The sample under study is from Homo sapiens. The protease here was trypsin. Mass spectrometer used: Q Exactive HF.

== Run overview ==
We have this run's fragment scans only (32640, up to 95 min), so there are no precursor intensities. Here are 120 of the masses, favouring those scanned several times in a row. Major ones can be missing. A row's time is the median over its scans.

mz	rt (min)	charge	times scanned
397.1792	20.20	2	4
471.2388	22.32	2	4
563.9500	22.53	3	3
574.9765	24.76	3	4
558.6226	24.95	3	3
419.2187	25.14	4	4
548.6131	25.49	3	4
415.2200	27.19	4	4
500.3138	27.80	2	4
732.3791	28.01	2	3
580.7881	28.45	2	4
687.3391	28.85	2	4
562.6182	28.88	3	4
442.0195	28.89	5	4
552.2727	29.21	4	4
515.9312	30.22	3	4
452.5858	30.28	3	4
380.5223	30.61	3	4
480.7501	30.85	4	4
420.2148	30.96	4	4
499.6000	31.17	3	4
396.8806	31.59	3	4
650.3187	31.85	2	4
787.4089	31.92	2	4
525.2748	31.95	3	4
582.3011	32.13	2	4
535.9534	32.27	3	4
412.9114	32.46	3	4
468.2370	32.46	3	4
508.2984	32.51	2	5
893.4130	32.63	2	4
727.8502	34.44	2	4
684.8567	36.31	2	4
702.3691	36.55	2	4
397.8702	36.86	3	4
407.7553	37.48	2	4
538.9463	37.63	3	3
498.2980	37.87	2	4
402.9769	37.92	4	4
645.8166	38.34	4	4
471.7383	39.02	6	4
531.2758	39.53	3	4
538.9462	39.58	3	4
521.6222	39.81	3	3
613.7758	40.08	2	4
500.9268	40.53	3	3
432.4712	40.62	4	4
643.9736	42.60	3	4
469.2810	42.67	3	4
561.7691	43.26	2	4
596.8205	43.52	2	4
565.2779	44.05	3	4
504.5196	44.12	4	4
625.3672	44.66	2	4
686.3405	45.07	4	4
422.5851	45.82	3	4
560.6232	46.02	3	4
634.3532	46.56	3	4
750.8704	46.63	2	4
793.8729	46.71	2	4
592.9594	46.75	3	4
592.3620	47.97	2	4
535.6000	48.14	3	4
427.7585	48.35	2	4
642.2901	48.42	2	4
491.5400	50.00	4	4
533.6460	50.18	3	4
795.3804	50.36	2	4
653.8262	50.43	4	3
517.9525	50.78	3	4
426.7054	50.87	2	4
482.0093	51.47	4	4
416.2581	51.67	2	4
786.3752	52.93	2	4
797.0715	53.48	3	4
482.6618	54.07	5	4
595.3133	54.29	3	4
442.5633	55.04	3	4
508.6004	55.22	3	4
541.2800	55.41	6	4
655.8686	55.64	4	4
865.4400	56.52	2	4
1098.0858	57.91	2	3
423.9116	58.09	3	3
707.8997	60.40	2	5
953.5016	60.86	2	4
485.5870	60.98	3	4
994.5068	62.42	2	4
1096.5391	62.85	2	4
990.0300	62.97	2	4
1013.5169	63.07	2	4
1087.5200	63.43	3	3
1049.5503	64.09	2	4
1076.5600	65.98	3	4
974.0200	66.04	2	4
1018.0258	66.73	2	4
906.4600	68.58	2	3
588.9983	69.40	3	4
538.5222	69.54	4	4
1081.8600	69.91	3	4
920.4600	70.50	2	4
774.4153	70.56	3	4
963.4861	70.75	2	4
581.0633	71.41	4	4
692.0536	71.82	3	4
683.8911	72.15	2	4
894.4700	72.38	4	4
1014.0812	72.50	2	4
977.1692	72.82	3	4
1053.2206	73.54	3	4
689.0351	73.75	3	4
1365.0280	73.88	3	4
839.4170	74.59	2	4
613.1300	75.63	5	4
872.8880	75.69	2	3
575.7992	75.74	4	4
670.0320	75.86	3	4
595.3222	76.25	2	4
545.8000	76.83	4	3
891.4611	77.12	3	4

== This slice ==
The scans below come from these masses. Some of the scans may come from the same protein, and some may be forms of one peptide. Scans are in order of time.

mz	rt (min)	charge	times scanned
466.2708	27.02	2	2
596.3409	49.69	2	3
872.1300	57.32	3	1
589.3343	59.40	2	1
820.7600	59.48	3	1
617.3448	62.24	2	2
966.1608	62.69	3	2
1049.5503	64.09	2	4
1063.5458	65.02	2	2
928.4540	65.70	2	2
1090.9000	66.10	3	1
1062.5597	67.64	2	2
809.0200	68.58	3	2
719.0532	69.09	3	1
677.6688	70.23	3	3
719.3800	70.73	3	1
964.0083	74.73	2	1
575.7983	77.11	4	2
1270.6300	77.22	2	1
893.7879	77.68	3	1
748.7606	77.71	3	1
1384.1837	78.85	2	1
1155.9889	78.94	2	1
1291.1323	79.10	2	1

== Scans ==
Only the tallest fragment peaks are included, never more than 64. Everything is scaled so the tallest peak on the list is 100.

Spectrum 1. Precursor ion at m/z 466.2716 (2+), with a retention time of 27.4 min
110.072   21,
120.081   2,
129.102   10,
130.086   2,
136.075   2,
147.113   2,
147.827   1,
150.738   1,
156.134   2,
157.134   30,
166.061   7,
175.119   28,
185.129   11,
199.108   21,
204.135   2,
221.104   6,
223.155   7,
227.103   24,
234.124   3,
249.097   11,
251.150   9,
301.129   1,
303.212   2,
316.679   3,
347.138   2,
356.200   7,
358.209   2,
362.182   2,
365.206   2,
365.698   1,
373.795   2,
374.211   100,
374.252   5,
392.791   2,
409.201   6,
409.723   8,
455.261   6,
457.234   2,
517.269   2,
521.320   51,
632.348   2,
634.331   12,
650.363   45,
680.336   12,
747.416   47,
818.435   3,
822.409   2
What each peak is: 175.119 [y1 +R], 303.212 [y2 +K], 374.252 [y3 +A], 521.320 [y4 +F], 650.363 [y5 +E], 747.416 [y6 +P], 374.211 [y6++], 185.129 [b2 +LA], 632.348 [y5-H2O], 316.679 [y5-H2O++], 365.206 [y6-H2O++], 365.698 [y6-NH3++], 157.134 [a2], 199.108 [int(PE-CO)], 227.103 [int(PE)], 120.081 [imm(F)]
Top hit: LAPEFAKR
Match confidence: high, 99%
Protein: Peroxiredoxin-6 (PRDX6, P30041)

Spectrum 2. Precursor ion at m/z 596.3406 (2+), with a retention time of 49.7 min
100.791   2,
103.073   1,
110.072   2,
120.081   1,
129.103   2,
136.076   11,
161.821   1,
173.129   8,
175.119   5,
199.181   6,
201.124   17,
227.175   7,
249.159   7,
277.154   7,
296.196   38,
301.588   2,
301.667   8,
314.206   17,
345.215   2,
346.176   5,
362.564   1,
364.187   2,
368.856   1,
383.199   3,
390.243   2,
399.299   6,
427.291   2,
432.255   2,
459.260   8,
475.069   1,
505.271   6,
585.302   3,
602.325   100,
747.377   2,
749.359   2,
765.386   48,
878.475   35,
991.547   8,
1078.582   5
What each peak is: 175.119 [y1 +R], 505.271 [y5], 602.325 [y6 +P], 301.667 [y6++], 765.386 [y7 +Y], 383.199 [y7++], 878.475 [y8 +L], 991.547 [y9 +I], 1078.582 [y10 +S], 201.124 [b2 +LS], 314.206 [b3 +I], 427.291 [b4 +L], 585.302 [y6-NH3], 747.377 [y7-H2O], 296.196 [b3-H2O], 173.129 [a2], 399.299 [a4], 199.181 [int(IL-CO)], 227.175 [int(IL)], 249.159 [int(LY-CO)], 277.154 [int(LY)], 136.076 [imm(Y)]
Top hit: LSILYPATTGR
Match confidence: high, 99%
Protein: Peroxiredoxin-6 (PRDX6, P30041)

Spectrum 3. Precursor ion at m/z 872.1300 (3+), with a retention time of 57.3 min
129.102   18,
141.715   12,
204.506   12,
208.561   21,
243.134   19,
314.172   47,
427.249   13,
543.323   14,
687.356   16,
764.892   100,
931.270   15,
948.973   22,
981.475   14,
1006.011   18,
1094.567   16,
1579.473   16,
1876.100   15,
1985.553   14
What each peak is: 543.323 [y5], 764.892 [y14++], 243.134 [b2 +EL], 314.172 [b3 +A], 427.249 [b4 +I]
Top hit: ELAILLGM(+15.99)LDPAEKDEKGMPVTAR with an M+1 precursor
Match confidence: low, 60%
Protein: Peroxiredoxin-6 (PRDX6, P30041), if the peptide is right

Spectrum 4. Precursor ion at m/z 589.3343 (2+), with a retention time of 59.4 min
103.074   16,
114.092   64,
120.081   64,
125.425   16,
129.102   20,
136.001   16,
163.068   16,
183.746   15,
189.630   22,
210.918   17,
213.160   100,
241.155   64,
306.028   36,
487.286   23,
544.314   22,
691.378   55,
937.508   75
What each peak is: 544.314 [y5], 937.508 [y8 +FVF], 241.155 [b2 +(+42.01)-VV], 487.286 [b4 +FV], 691.378 [b6 +FG], 129.102 [y1-H2O], 114.092 [a1], 213.160 [a2], 120.081 [imm(F)]
Top hit: (+42.01)-VVFVFGPDKK
Match confidence: very low, 35%
Protein: Peroxiredoxin-6 (PRDX6, P30041), if the peptide is right

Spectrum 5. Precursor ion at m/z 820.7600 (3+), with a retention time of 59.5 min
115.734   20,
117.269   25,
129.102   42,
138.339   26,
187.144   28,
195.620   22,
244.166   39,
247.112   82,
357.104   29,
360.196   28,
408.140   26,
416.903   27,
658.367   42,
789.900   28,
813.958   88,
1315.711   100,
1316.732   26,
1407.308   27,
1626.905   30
What each peak is: 244.166 [y2 +PK], 1315.711 [y11], 658.367 [y11++], 1626.905 [y14 +PTI], 813.958 [y14++], 129.102 [y1-H2O], 357.104 [b4-H2O], 247.112 [int(VM(+15.99))], 360.196 [int(M(+15.99)VL)]
Top hit: DGDSVM(+15.99)VLPTIPEEEAKKLFPK with an M+1 precursor
Match confidence: low, 60%
Protein: Peroxiredoxin-6 (PRDX6, P30041), if the peptide is right

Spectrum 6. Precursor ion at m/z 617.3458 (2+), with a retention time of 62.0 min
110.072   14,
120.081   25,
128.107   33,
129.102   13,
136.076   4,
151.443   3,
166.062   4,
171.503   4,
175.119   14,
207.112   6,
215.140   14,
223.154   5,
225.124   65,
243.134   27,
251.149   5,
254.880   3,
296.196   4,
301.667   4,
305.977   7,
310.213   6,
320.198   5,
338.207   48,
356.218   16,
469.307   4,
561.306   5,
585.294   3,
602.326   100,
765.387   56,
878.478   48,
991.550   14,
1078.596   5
Relative to scan 2, the neutral mass is about 42.01 Da heavier. The peaks in common include that scan's y1, y6, y6++, y7, y8, y9 and y10. Shifted by that mass: that scan's b2 to 243.134, b3 to 356.218, b4 to 469.307.
What each peak is: 175.119 [y1 +R], 602.326 [y6], 301.667 [y6++], 765.387 [y7 +Y], 878.478 [y8 +L], 991.550 [y9 +I], 1078.596 [y10 +S], 243.134 [b2 +(+42.01)-LS], 356.218 [b3 +I], 469.307 [b4 +L], 585.294 [y6-NH3], 225.124 [b2-H2O], 338.207 [b3-H2O], 128.107 [a1], 215.140 [a2], 136.076 [imm(Y)]
Top hit: (+42.01)-LSILYPATTGR
Match confidence: fairly high, 90%
Protein: Peroxiredoxin-6 (PRDX6, P30041)

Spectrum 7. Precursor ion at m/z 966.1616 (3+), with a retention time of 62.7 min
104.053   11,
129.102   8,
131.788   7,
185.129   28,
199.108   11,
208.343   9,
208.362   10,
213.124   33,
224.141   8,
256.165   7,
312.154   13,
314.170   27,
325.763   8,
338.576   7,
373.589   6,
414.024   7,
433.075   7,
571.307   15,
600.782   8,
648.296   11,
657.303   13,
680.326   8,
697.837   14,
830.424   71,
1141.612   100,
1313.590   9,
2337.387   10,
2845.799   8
What each peak is: 830.424 [y7], 1141.612 [y10 +PTI], 571.307 [y10++], 213.124 [b2 +(+42.01)-VA], 314.170 [b3 +T], 1313.590 [b12], 657.303 [b12++], 129.102 [y1-H2O], 648.296 [b12-H2O++], 697.837 [b13-H2O++], 185.129 [a2], 199.108 [int(TP)], 312.154 [int(PVD)], 104.053 [imm(M)]
Top hit: (+42.01)-VATPVDWKDGDSVMVLPTIPEEEAKK
Match confidence: very low, 35%
Protein: Peroxiredoxin-6 (PRDX6, P30041), if the peptide is right

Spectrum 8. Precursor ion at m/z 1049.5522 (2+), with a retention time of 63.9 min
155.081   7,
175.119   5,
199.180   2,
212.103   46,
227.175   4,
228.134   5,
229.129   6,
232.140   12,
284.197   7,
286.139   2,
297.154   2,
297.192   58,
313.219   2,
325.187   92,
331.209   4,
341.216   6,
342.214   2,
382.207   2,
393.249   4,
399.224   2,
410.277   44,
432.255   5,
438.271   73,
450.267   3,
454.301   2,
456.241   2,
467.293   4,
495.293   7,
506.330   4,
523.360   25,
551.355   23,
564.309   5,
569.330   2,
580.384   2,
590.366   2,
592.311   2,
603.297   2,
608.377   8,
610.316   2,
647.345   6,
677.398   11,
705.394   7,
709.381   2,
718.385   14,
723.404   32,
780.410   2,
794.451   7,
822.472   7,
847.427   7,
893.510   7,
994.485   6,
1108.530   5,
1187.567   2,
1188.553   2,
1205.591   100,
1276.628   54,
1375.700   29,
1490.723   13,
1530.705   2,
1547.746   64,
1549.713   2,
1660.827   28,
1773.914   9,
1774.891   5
What each peak is: 175.119 [y1 +R], 232.140 [y2 +G], 331.209 [y3 +V], 432.255 [y4 +T], 647.345 [y6 +NT], 718.385 [y7 +A], 847.427 [y8 +E], 1108.530 [y10 +NF], 1205.591 [y11 +P], 603.297 [y11++], 1276.628 [y12 +A], 1375.700 [y13 +V], 1490.723 [y14 +D], 1547.746 [y15 +G], 1660.827 [y16 +L], 1773.914 [y17 +L], 155.081 [b2 +PG], 212.103 [b3 +G], 325.187 [b4 +L], 438.271 [b5 +L], 551.355 [b6 +L], 608.377 [b7 +G], 723.404 [b8 +D], 822.472 [b9 +V], 893.510 [b10 +A], 1530.705 [y15-NH3], 590.366 [b7-H2O], 705.394 [b8-H2O], 297.192 [a4], 410.277 [a5], 523.360 [a6], 580.384 [a7], 199.180 [int(LL-CO)], 227.175 [int(LL)], 228.134 [int(GGL)], 284.197 [int(GLL)], 286.139 [int(LGD)], 341.216 [int(GGLL)], 382.207 [int(VAPN)], 399.224 [int(LLGD)]
Top hit: PGGLLLGDVAPNFEANTTVGR
Match confidence: high, 99%
Protein: Peroxiredoxin-6 (PRDX6, P30041)

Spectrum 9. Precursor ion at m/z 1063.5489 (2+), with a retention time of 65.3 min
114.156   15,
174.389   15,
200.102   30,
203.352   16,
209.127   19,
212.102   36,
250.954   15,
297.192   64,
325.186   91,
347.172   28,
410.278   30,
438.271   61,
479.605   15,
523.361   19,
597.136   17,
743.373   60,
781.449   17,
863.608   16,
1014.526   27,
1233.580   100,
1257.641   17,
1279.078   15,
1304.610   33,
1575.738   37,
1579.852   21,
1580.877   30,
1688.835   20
What each peak is: 1233.580 [y11], 1304.610 [y12 +A], 1575.738 [y15 +GDV], 1688.835 [y16 +L], 212.102 [b3 +PGG], 325.186 [b4 +L], 438.271 [b5 +L], 297.192 [a4], 410.278 [a5]
Top hit: PGGLLLGDVAPNFEANT(+27.99)TVGR
Match confidence: very low, 20%
Lower-ranked matches: PGGLLLGDVAPNFEANTT(+27.99)VGR (very low, 20%)
Protein: Peroxiredoxin-6 (PRDX6, P30041), if the peptide is right

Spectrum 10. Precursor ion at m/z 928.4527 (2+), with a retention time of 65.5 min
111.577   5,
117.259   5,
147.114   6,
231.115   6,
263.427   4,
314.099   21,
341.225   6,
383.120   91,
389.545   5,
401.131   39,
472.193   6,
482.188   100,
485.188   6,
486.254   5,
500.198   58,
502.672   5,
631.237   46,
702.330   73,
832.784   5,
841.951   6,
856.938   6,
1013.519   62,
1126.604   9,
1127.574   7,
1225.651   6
What each peak is: 147.114 [y1 +K], 702.330 [y6], 1013.519 [y9 +PTI], 1126.604 [y10 +L], 1225.651 [y11 +V], 314.099 [b3 +(+26.02)-DGD], 401.131 [b4 +S], 500.198 [b5 +V], 631.237 [b6 +M], 383.120 [b4-H2O], 482.188 [b5-H2O], 231.115 [int(VM)], 485.188 [int(PEEE)]
Top hit: (+26.02)-DGDSVMVLPTIPEEEAK
Match confidence: fairly high, 90%
Protein: Peroxiredoxin-6 (PRDX6, P30041)

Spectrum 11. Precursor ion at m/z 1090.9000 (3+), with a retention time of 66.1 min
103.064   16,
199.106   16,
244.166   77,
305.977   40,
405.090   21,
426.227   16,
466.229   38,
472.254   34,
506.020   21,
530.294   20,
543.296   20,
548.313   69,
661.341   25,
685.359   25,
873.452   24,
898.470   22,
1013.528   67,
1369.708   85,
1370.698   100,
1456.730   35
What each peak is: none
Top hit: unidentified

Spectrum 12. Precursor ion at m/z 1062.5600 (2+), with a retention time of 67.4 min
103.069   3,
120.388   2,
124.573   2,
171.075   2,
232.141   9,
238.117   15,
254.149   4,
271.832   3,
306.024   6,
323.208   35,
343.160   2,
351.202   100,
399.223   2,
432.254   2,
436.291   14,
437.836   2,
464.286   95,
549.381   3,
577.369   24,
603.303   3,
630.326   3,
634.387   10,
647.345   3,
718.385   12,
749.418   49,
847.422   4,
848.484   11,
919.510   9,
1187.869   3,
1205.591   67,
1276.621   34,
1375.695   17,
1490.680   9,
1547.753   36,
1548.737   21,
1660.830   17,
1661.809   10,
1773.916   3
Relative to scan 8, this peptide measures about 26.02 Da heavier. Recurring here: that scan's y8, y11, y11++, y12, y13, y15, y16 and y17. Shifted by that mass: scan 8's b3 to 238.117, b4 to 351.202, b5 to 464.286, b6 to 577.369, b7 to 634.387.
What each peak is: 232.141 [y2 +GR], 432.254 [y4 +TV], 647.345 [y6 +NT], 718.385 [y7 +A], 847.422 [y8 +E], 1205.591 [y11 +PNF], 603.303 [y11++], 1276.621 [y12 +A], 1375.695 [y13 +V], 1547.753 [y15 +GD], 1660.830 [y16 +L], 1773.916 [y17 +L], 238.117 [b3 +(+26.02)-PGG], 351.202 [b4 +L], 464.286 [b5 +L], 577.369 [b6 +L], 634.387 [b7 +G], 749.418 [b8 +D], 848.484 [b9 +V], 919.510 [b10 +A], 630.326 [y6-NH3], 323.208 [a4], 436.291 [a5], 343.160 [int(GDVA)], 399.223 [int(LLGD)]
Top hit: (+26.02)-PGGLLLGDVAPNFEANTTVGR
Match confidence: fairly high, 90%
Protein: Peroxiredoxin-6 (PRDX6, P30041)

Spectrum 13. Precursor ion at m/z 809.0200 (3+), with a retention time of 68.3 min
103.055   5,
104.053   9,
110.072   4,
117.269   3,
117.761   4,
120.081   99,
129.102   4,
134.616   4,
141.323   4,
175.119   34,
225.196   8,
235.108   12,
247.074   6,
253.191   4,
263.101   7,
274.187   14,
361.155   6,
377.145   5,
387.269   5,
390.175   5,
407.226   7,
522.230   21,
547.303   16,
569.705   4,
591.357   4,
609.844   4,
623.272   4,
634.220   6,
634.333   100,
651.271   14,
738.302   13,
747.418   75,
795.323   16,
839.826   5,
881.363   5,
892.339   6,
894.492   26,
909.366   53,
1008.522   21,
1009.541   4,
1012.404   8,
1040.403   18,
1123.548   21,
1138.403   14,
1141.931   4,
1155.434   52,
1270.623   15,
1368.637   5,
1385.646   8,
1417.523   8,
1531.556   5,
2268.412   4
What each peak is: 175.119 [y1 +R], 274.187 [y2 +V], 387.269 [y3 +L], 547.303 [y4 +C(+57.02)], 634.333 [y5 +S], 747.418 [y6 +I], 894.492 [y7 +F], 1008.522 [y8 +N], 1123.548 [y9 +D], 1270.623 [y10 +F], 1385.646 [y11 +D], 522.230 [b4], 651.271 [b5 +E], 738.302 [b6 +S], 795.323 [b7 +G], 909.366 [b8 +N], 1040.403 [b9 +M], 1155.434 [b10 +D], 1417.523 [b12 +FD], 1531.556 [b13 +N], 839.826 [b14++ +F], 1368.637 [y11-NH3], 390.175 [b3-NH3], 892.339 [b8-NH3], 1138.403 [b10-NH3], 569.705 [b10-NH3++], 623.272 [a5], 235.108 [int(DF-CO)], 247.074 [int(MD)], 263.101 [int(DF)], 361.155 [int(ISC(+57.02))], 377.145 [int(FDN)], 104.053 [imm(M)], 120.081 [imm(F)]
Top hit: RYSDESGNMDFDNFISC(+57.02)LVR
Match confidence: high, 99%
Protein: Calpain small subunit 1 (CAPNS1, P04632)

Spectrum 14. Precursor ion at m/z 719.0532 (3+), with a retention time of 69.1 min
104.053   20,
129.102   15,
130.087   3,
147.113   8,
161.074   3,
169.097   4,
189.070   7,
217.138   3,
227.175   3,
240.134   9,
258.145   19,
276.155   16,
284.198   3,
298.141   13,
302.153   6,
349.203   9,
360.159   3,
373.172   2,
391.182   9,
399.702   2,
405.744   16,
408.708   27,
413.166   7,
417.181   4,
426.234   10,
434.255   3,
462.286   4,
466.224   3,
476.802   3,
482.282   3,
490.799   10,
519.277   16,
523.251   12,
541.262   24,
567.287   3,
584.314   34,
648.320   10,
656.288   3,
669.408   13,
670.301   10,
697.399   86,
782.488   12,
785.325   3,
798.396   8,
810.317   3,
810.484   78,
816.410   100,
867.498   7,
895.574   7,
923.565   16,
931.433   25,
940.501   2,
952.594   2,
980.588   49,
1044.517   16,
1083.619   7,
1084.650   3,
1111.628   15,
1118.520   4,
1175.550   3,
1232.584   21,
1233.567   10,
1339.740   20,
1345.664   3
What each peak is: 147.113 [y1 +K], 276.155 [y2 +E], 391.182 [y3 +D], 519.277 [y4 +K], 648.320 [y5 +E], 816.410 [y7 +PA], 408.708 [y7++], 931.433 [y8 +D], 466.224 [y8++], 1044.517 [y9 +L], 1175.550 [y10 +M], 1232.584 [y11 +G], 1345.664 [y12 +L], 584.314 [b5], 697.399 [b6 +I], 349.203 [b6++], 810.484 [b7 +L], 405.744 [b7++], 923.565 [b8 +L], 462.286 [b8++], 980.588 [b9 +G], 490.799 [b9++], 1111.628 [b10 +M], 1339.740 [b12 +LD], 940.501 [b17++], 129.102 [y1-H2O], 130.087 [y1-NH3], 258.145 [y2-H2O], 373.172 [y3-H2O], 798.396 [y7-H2O], 399.702 [y7-H2O++], 567.287 [b5-NH3], 482.282 [b9-NH3++], 669.408 [a6], 782.488 [a7], 895.574 [a8], 952.594 [a9], 161.074 [int(GM-CO)], 169.097 [int(PA)], 189.070 [int(GM)], 227.175 [int(IL)], 284.198 [int(LLG)], 298.141 [int(PAE)], 302.153 [int(LGM)], 360.159 [int(MLD)], 413.166 [int(DPAE)], 417.181 [int(GMLD)], 426.234 [int(PAEK)], 541.262 [int(PAEKD)], 670.301 [int(PAEKDE)], 104.053 [imm(M)]
Top hit: NRELAILLGMLDPAEKDEK
Match confidence: high, 99%
Protein: Peroxiredoxin-6 (PRDX6, P30041)

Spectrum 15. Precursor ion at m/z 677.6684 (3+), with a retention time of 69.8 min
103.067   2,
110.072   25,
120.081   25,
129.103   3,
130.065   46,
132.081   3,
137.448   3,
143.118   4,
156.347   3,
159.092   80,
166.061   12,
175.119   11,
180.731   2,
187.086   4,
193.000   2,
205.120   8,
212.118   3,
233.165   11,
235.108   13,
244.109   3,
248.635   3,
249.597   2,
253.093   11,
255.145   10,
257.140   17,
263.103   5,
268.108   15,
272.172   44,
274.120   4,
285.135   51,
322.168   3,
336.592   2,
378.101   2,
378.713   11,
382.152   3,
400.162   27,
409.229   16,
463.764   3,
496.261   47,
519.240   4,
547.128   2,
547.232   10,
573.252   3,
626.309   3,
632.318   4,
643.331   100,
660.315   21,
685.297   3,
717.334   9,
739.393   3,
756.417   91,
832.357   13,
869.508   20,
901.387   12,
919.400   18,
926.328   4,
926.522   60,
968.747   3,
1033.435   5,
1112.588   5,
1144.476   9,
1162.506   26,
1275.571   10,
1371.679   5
What each peak is: 175.119 [y1 +R], 272.172 [y2 +P], 409.229 [y3 +H], 205.120 [y3++], 496.261 [y4 +S], 248.635 [y4++], 643.331 [y5 +F], 322.168 [y5++], 756.417 [y6 +L], 378.713 [y6++], 869.508 [y7 +I], 926.522 [y8 +G], 463.764 [y8++], 1112.588 [y9 +W], 1371.679 [y12 +GDS], 285.135 [b2 +FH], 400.162 [b3 +D], 547.232 [b4 +F], 274.120 [b4++], 660.315 [b5 +L], 717.334 [b6 +G], 832.357 [b7 +D], 919.400 [b8 +S], 1162.506 [b10 +WG], 1275.571 [b11 +I], 255.145 [y2-NH3], 626.309 [y5-NH3], 739.393 [y6-NH3], 382.152 [b3-H2O], 901.387 [b8-H2O], 1144.476 [b10-H2O], 257.140 [a2], 632.318 [a5], 235.108 [int(FS)], 244.109 [int(WG)], 253.093 [int(HD)], 263.103 [int(DF)], 110.072 [imm(H)], 120.081 [imm(F)], 159.092 [imm(W)]
Top hit: FHDFLGDSWGILFSHPR
Match confidence: high, 99%
Protein: Peroxiredoxin-6 (PRDX6, P30041)

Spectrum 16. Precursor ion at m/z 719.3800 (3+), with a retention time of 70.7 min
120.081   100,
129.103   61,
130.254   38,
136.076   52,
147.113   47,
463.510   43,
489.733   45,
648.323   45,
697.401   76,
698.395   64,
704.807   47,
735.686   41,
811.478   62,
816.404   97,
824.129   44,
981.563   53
Relative to scan 14, the neutral mass is about 0.98 Da heavier. Shared peaks include scan 14's y1, y5 and y7. Moved by the same mass: that scan's b6 to 698.395, b7 to 811.478, b9 to 981.563.
What each peak is: 147.113 [y1 +K], 648.323 [y5], 816.404 [y7 +PA], 698.395 [b6], 811.478 [b7 +L], 981.563 [b9 +LG], 129.103 [y1-H2O]
Top hit: N(+0.98)RELAILLGMLDPAEKDEK
Match confidence: medium, 80%
Protein: Peroxiredoxin-6 (PRDX6, P30041), if the peptide is right

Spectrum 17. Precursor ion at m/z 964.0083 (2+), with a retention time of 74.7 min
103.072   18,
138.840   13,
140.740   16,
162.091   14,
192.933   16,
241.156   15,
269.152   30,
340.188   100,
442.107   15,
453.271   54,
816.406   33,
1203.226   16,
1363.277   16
What each peak is: 816.406 [y7], 269.152 [b2 +(+26.02)-EL], 340.188 [b3 +A], 453.271 [b4 +I], 241.156 [a2]
Top hit: (+26.02)-ELAILLGM(+15.99)LDPAEKDEK
Match confidence: low, 40%
Protein: Peroxiredoxin-6 (PRDX6, P30041), if the peptide is right

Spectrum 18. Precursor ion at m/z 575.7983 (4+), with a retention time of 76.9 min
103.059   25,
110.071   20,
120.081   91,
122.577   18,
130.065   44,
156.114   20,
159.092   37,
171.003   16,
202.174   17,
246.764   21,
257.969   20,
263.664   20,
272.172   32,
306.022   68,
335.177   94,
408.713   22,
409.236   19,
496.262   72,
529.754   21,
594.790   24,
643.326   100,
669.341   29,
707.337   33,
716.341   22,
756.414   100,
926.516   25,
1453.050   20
Against scan 15, this peptide measures about 269.18 Da heavier. Recurring here: scan 15's y2, y3, y4, y5, y6 and y8. Shifted by that mass, divided by the ion's charge: that scan's b3 to 669.341 (b5 here), b4++ to 408.713 (b6++ here).
What each peak is: 272.172 [y2 +PR], 409.236 [y3 +H], 496.262 [y4 +S], 643.326 [y5 +F], 756.414 [y6 +L], 926.516 [y8 +GI], 669.341 [b5], 335.177 [b5++], 408.713 [b6++ +F], 594.790 [b10++], 716.341 [b12++ +WG], 707.337 [b12-H2O++], 110.071 [imm(H)], 120.081 [imm(F)], 159.092 [imm(W)]
Top hit: IRFHDFLGDSWGILFSHPR
Match confidence: high, 99%
Protein: Peroxiredoxin-6 (PRDX6, P30041)

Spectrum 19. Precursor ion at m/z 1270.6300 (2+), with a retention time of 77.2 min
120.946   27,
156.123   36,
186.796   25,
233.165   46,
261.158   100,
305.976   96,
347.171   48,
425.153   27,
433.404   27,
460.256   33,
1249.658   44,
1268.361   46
What each peak is: 1249.658 [y11], 261.158 [b2 +LF], 460.256 [b4 +AQ], 233.165 [a2], 347.171 [int(FAQ)]
Top hit: LFAQLAGDDMEVSATELM(+15.99)NILNK with an M+1 precursor
Match confidence: low, 60%
Protein: Calpain small subunit 1 (CAPNS1, P04632), if the peptide is right

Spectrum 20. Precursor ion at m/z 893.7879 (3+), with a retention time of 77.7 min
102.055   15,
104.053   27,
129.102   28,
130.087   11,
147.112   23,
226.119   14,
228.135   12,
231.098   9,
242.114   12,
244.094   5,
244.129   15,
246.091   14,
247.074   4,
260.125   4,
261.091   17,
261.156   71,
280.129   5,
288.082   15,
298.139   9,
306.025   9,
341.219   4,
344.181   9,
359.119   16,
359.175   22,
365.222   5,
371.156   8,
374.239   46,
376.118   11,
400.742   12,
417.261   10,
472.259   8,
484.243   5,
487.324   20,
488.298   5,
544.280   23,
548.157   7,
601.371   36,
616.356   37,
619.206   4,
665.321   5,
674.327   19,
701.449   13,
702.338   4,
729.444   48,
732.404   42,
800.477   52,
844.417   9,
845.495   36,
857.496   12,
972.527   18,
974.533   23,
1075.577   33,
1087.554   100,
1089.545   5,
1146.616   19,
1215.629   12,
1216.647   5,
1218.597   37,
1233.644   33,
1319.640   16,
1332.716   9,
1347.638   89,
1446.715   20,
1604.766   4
What each peak is: 147.112 [y1 +K], 261.156 [y2 +N], 374.239 [y3 +L], 487.324 [y4 +I], 601.371 [y5 +N], 732.404 [y6 +M], 845.495 [y7 +L], 974.533 [y8 +E], 1075.577 [y9 +T], 1146.616 [y10 +A], 1233.644 [y11 +S], 1332.716 [y12 +V], 417.261 [b3 +RLF], 488.298 [b4 +A], 616.356 [b5 +Q], 729.444 [b6 +L], 365.222 [b6++], 800.477 [b7 +A], 400.742 [b7++], 857.496 [b8 +G], 972.527 [b9 +D], 1087.554 [b10 +D], 544.280 [b10++], 1218.597 [b11 +M], 1347.638 [b12 +E], 674.327 [b12++], 1446.715 [b13 +V], 1604.766 [b15 +SA], 129.102 [y1-H2O], 130.087 [y1-NH3], 244.129 [y2-NH3], 1215.629 [y11-H2O], 665.321 [b12-H2O++], 844.417 [b16-H2O++], 701.449 [a6], 1319.640 [a12], 228.135 [int(NI)], 231.098 [int(TE)], 242.114 [int(SAT-H2O)], 244.094 [int(AGD)], 246.091 [int(MN)], 247.074 [int(DM)], 260.125 [int(SAT)], 261.091 [int(ME)], 288.082 [int(GDD)], 341.219 [int(NIL)], 344.181 [int(TEL)], 359.119 [int(AGDD)], 359.175 [int(LMN)], 376.118 [int(DME)], 472.259 [int(LMNI)], 102.055 [imm(E)], 104.053 [imm(M)]
Top hit: RLFAQLAGDDMEVSATELMNILNK
Match confidence: high, 99%
Protein: Calpain small subunit 1 (CAPNS1, P04632)

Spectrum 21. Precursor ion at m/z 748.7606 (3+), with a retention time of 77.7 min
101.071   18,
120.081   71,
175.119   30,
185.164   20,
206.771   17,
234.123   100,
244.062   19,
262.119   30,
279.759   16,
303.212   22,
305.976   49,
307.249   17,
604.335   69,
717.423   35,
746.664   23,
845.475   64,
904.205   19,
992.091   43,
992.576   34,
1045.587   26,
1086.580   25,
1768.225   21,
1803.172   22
What each peak is: 175.119 [y1 +R], 303.212 [y2 +K], 604.335 [y5 +TAE], 717.423 [y6 +L], 845.475 [y7 +Q], 1045.587 [y9 +SL], 992.091 [y17++], 262.119 [b2 +NF], 1086.580 [b9], 234.123 [a2], 101.071 [imm(Q)], 120.081 [imm(F)]
Top hit: NFDEILRVVISLQLTAEKR
Match confidence: fairly high, 90%
Protein: Peroxiredoxin-6 (PRDX6, P30041)

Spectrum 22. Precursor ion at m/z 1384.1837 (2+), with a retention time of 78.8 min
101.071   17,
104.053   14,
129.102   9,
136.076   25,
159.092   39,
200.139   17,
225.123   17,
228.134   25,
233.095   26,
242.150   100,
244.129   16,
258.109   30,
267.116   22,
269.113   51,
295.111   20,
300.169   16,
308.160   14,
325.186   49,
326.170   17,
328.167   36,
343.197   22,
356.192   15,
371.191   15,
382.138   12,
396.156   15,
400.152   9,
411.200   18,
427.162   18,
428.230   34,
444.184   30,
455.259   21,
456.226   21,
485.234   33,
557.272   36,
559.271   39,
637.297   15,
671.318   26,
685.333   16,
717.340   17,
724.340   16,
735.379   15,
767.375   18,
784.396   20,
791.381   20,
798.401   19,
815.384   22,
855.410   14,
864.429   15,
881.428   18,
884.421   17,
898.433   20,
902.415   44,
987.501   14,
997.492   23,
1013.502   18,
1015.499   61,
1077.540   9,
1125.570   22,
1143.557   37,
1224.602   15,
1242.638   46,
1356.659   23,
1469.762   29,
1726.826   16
What each peak is: 269.113 [y2 +YS], 400.152 [y3 +M], 559.271 [b5], 717.340 [b7 +GT], 902.415 [b9 +GQ], 1015.499 [b10 +I], 1143.557 [b11 +Q], 1242.638 [b12 +V], 1356.659 [b13 +N], 1469.762 [b14 +I], 735.379 [b14++], 1013.502 [b18++], 1077.540 [b19++ +Q], 382.138 [y3-H2O], 724.340 [y6-H2O], 997.492 [b10-H2O], 1224.602 [b12-H2O], 855.410 [b16-NH3++], 1125.570 [b20-NH3++], 987.501 [a10], 325.186 [int(QLT-H2O)], 343.197 [int(QLT)], 356.192 [int(NIQ)], 371.191 [int(IQE)], 396.156 [int(TMY)], 428.230 [int(WLQ)], 444.184 [int(QEW)], 455.259 [int(IQVN)], 485.234 [int(NIQE)], 557.272 [int(IQEW)], 101.071 [imm(Q)], 104.053 [imm(M)], 136.076 [imm(Y)], 159.092 [imm(W)]
Top hit: SLDKDGTGQIQVNIQEWLQLTMYS
Match confidence: high, 99%
Protein: Calpain small subunit 1 (CAPNS1, P04632)

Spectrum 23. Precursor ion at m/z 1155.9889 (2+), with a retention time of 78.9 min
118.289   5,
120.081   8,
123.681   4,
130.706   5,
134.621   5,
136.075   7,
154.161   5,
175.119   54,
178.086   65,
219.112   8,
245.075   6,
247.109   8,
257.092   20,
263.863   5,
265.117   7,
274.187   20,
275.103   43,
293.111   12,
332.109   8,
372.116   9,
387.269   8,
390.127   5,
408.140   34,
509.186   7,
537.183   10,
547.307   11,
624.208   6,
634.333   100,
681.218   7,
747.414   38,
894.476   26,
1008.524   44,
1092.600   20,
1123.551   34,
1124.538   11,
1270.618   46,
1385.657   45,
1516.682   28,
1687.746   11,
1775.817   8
Compared with scan 13, the neutral mass is about 114.07 Da lighter. Recurring here: that scan's y4, y5, y6, y7, y8, y9, y10 and y11. Moved by the same mass: that scan's b5 to 537.183 (b4 here).
What each peak is: 175.119 [y1 +R], 274.187 [y2 +V], 387.269 [y3 +L], 547.307 [y4 +C(+57.02)], 634.333 [y5 +S], 747.414 [y6 +I], 894.476 [y7 +F], 1008.524 [y8 +N], 1123.551 [y9 +D], 1270.618 [y10 +F], 1385.657 [y11 +D], 1516.682 [y12 +M], 1687.746 [y14 +GN], 293.111 [b2 +(+42.01)-YS], 408.140 [b3 +D], 537.183 [b4 +E], 624.208 [b5 +S], 275.103 [b2-H2O], 390.127 [b3-H2O], 178.086 [a1], 265.117 [a2], 509.186 [a4], 245.075 [int(DE)], 332.109 [int(SDE)], 120.081 [imm(F)], 136.075 [imm(Y)]
Top hit: (+42.01)-YSDESGNMDFDNFISC(+57.02)LVR
Match confidence: fairly high, 90%
Protein: Calpain small subunit 1 (CAPNS1, P04632)

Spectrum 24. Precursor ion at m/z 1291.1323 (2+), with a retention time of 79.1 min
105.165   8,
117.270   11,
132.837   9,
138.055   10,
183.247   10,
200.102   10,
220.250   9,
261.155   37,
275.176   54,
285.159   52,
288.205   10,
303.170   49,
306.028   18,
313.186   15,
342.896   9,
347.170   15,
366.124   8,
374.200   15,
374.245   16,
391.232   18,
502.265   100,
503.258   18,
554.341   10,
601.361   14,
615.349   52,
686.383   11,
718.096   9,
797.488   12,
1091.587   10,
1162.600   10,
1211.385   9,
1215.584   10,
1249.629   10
What each peak is: 261.155 [y2 +NK], 374.245 [y3 +L], 601.361 [y5 +NI], 1091.587 [y9], 1162.600 [y10 +A], 1249.629 [y11 +S], 303.170 [b2 +(+42.01)-LF], 502.265 [b4 +AQ], 615.349 [b5 +L], 686.383 [b6 +A], 797.488 [y7-CH4SO], 285.159 [b2-H2O], 275.176 [a2], 200.102 [int(AQ)], 313.186 [int(AQL)], 347.170 [int(FAQ)]
Top hit: (+42.01)-LFAQLAGDDMEVSATELM(+15.99)NILNK
Match confidence: low, 40%
Protein: Calpain small subunit 1 (CAPNS1, P04632), if the peptide is right

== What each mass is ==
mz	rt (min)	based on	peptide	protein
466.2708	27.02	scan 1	LAPEFAKR	PRDX6
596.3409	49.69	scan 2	LSILYPATTGR	PRDX6
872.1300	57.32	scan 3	ELAILLGM(+15.99)LDPAEKDEKGMPVTAR with an M+1 precursor (uncertain)	PRDX6, if the peptide is right
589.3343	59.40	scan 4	(+42.01)-VVFVFGPDKK (only a guess)	PRDX6, if the peptide is right
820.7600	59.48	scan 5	DGDSVM(+15.99)VLPTIPEEEAKKLFPK with an M+1 precursor (uncertain)	PRDX6, if the peptide is right
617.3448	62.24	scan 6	(+42.01)-LSILYPATTGR	PRDX6
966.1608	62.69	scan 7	(+42.01)-VATPVDWKDGDSVMVLPTIPEEEAKK (only a guess)	PRDX6, if the peptide is right
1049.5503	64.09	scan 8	PGGLLLGDVAPNFEANTTVGR	PRDX6
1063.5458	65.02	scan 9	PGGLLLGDVAPNFEANT(+27.99)TVGR (only a guess)	PRDX6, if the peptide is right
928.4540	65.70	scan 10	(+26.02)-DGDSVMVLPTIPEEEAK	PRDX6
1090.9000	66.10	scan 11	no label	-
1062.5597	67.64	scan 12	(+26.02)-PGGLLLGDVAPNFEANTTVGR	PRDX6
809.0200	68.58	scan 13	RYSDESGNMDFDNFISC(+57.02)LVR	CAPNS1
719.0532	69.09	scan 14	NRELAILLGMLDPAEKDEK	PRDX6
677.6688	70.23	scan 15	FHDFLGDSWGILFSHPR	PRDX6
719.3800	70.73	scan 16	N(+0.98)RELAILLGMLDPAEKDEK (uncertain)	PRDX6, if the peptide is right
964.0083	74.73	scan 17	(+26.02)-ELAILLGM(+15.99)LDPAEKDEK (only a guess)	PRDX6, if the peptide is right
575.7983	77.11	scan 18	IRFHDFLGDSWGILFSHPR	PRDX6
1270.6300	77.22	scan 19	LFAQLAGDDMEVSATELM(+15.99)NILNK with an M+1 precursor (uncertain)	CAPNS1, if the peptide is right
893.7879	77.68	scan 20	RLFAQLAGDDMEVSATELMNILNK	CAPNS1
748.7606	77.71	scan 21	NFDEILRVVISLQLTAEKR	PRDX6
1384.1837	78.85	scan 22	SLDKDGTGQIQVNIQEWLQLTMYS	CAPNS1
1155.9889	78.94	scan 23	(+42.01)-YSDESGNMDFDNFISC(+57.02)LVR	CAPNS1
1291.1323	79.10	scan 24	(+42.01)-LFAQLAGDDMEVSATELM(+15.99)NILNK (only a guess)	CAPNS1, if the peptide is right

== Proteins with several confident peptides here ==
- Scans 1, 2, 6, 8, 10, 12, 14, 15, 18 and 21: 8 peptides of Peroxiredoxin-6 (PRDX6, P30041). These scans cover residues 2-41, 57-64, 107-125, 145-174 and 183-199 of its 224 residues. Scans 3, 4, 5, 7, 9, 16 and 17 may belong here too.
- Scans 13, 20, 22 and 23: 4 peptides of Calpain small subunit 1 (CAPNS1, P04632). These scans cover residues 103-126, 216-235 and 245-268 of its 268 residues. Scans 19 and 24 may belong here too.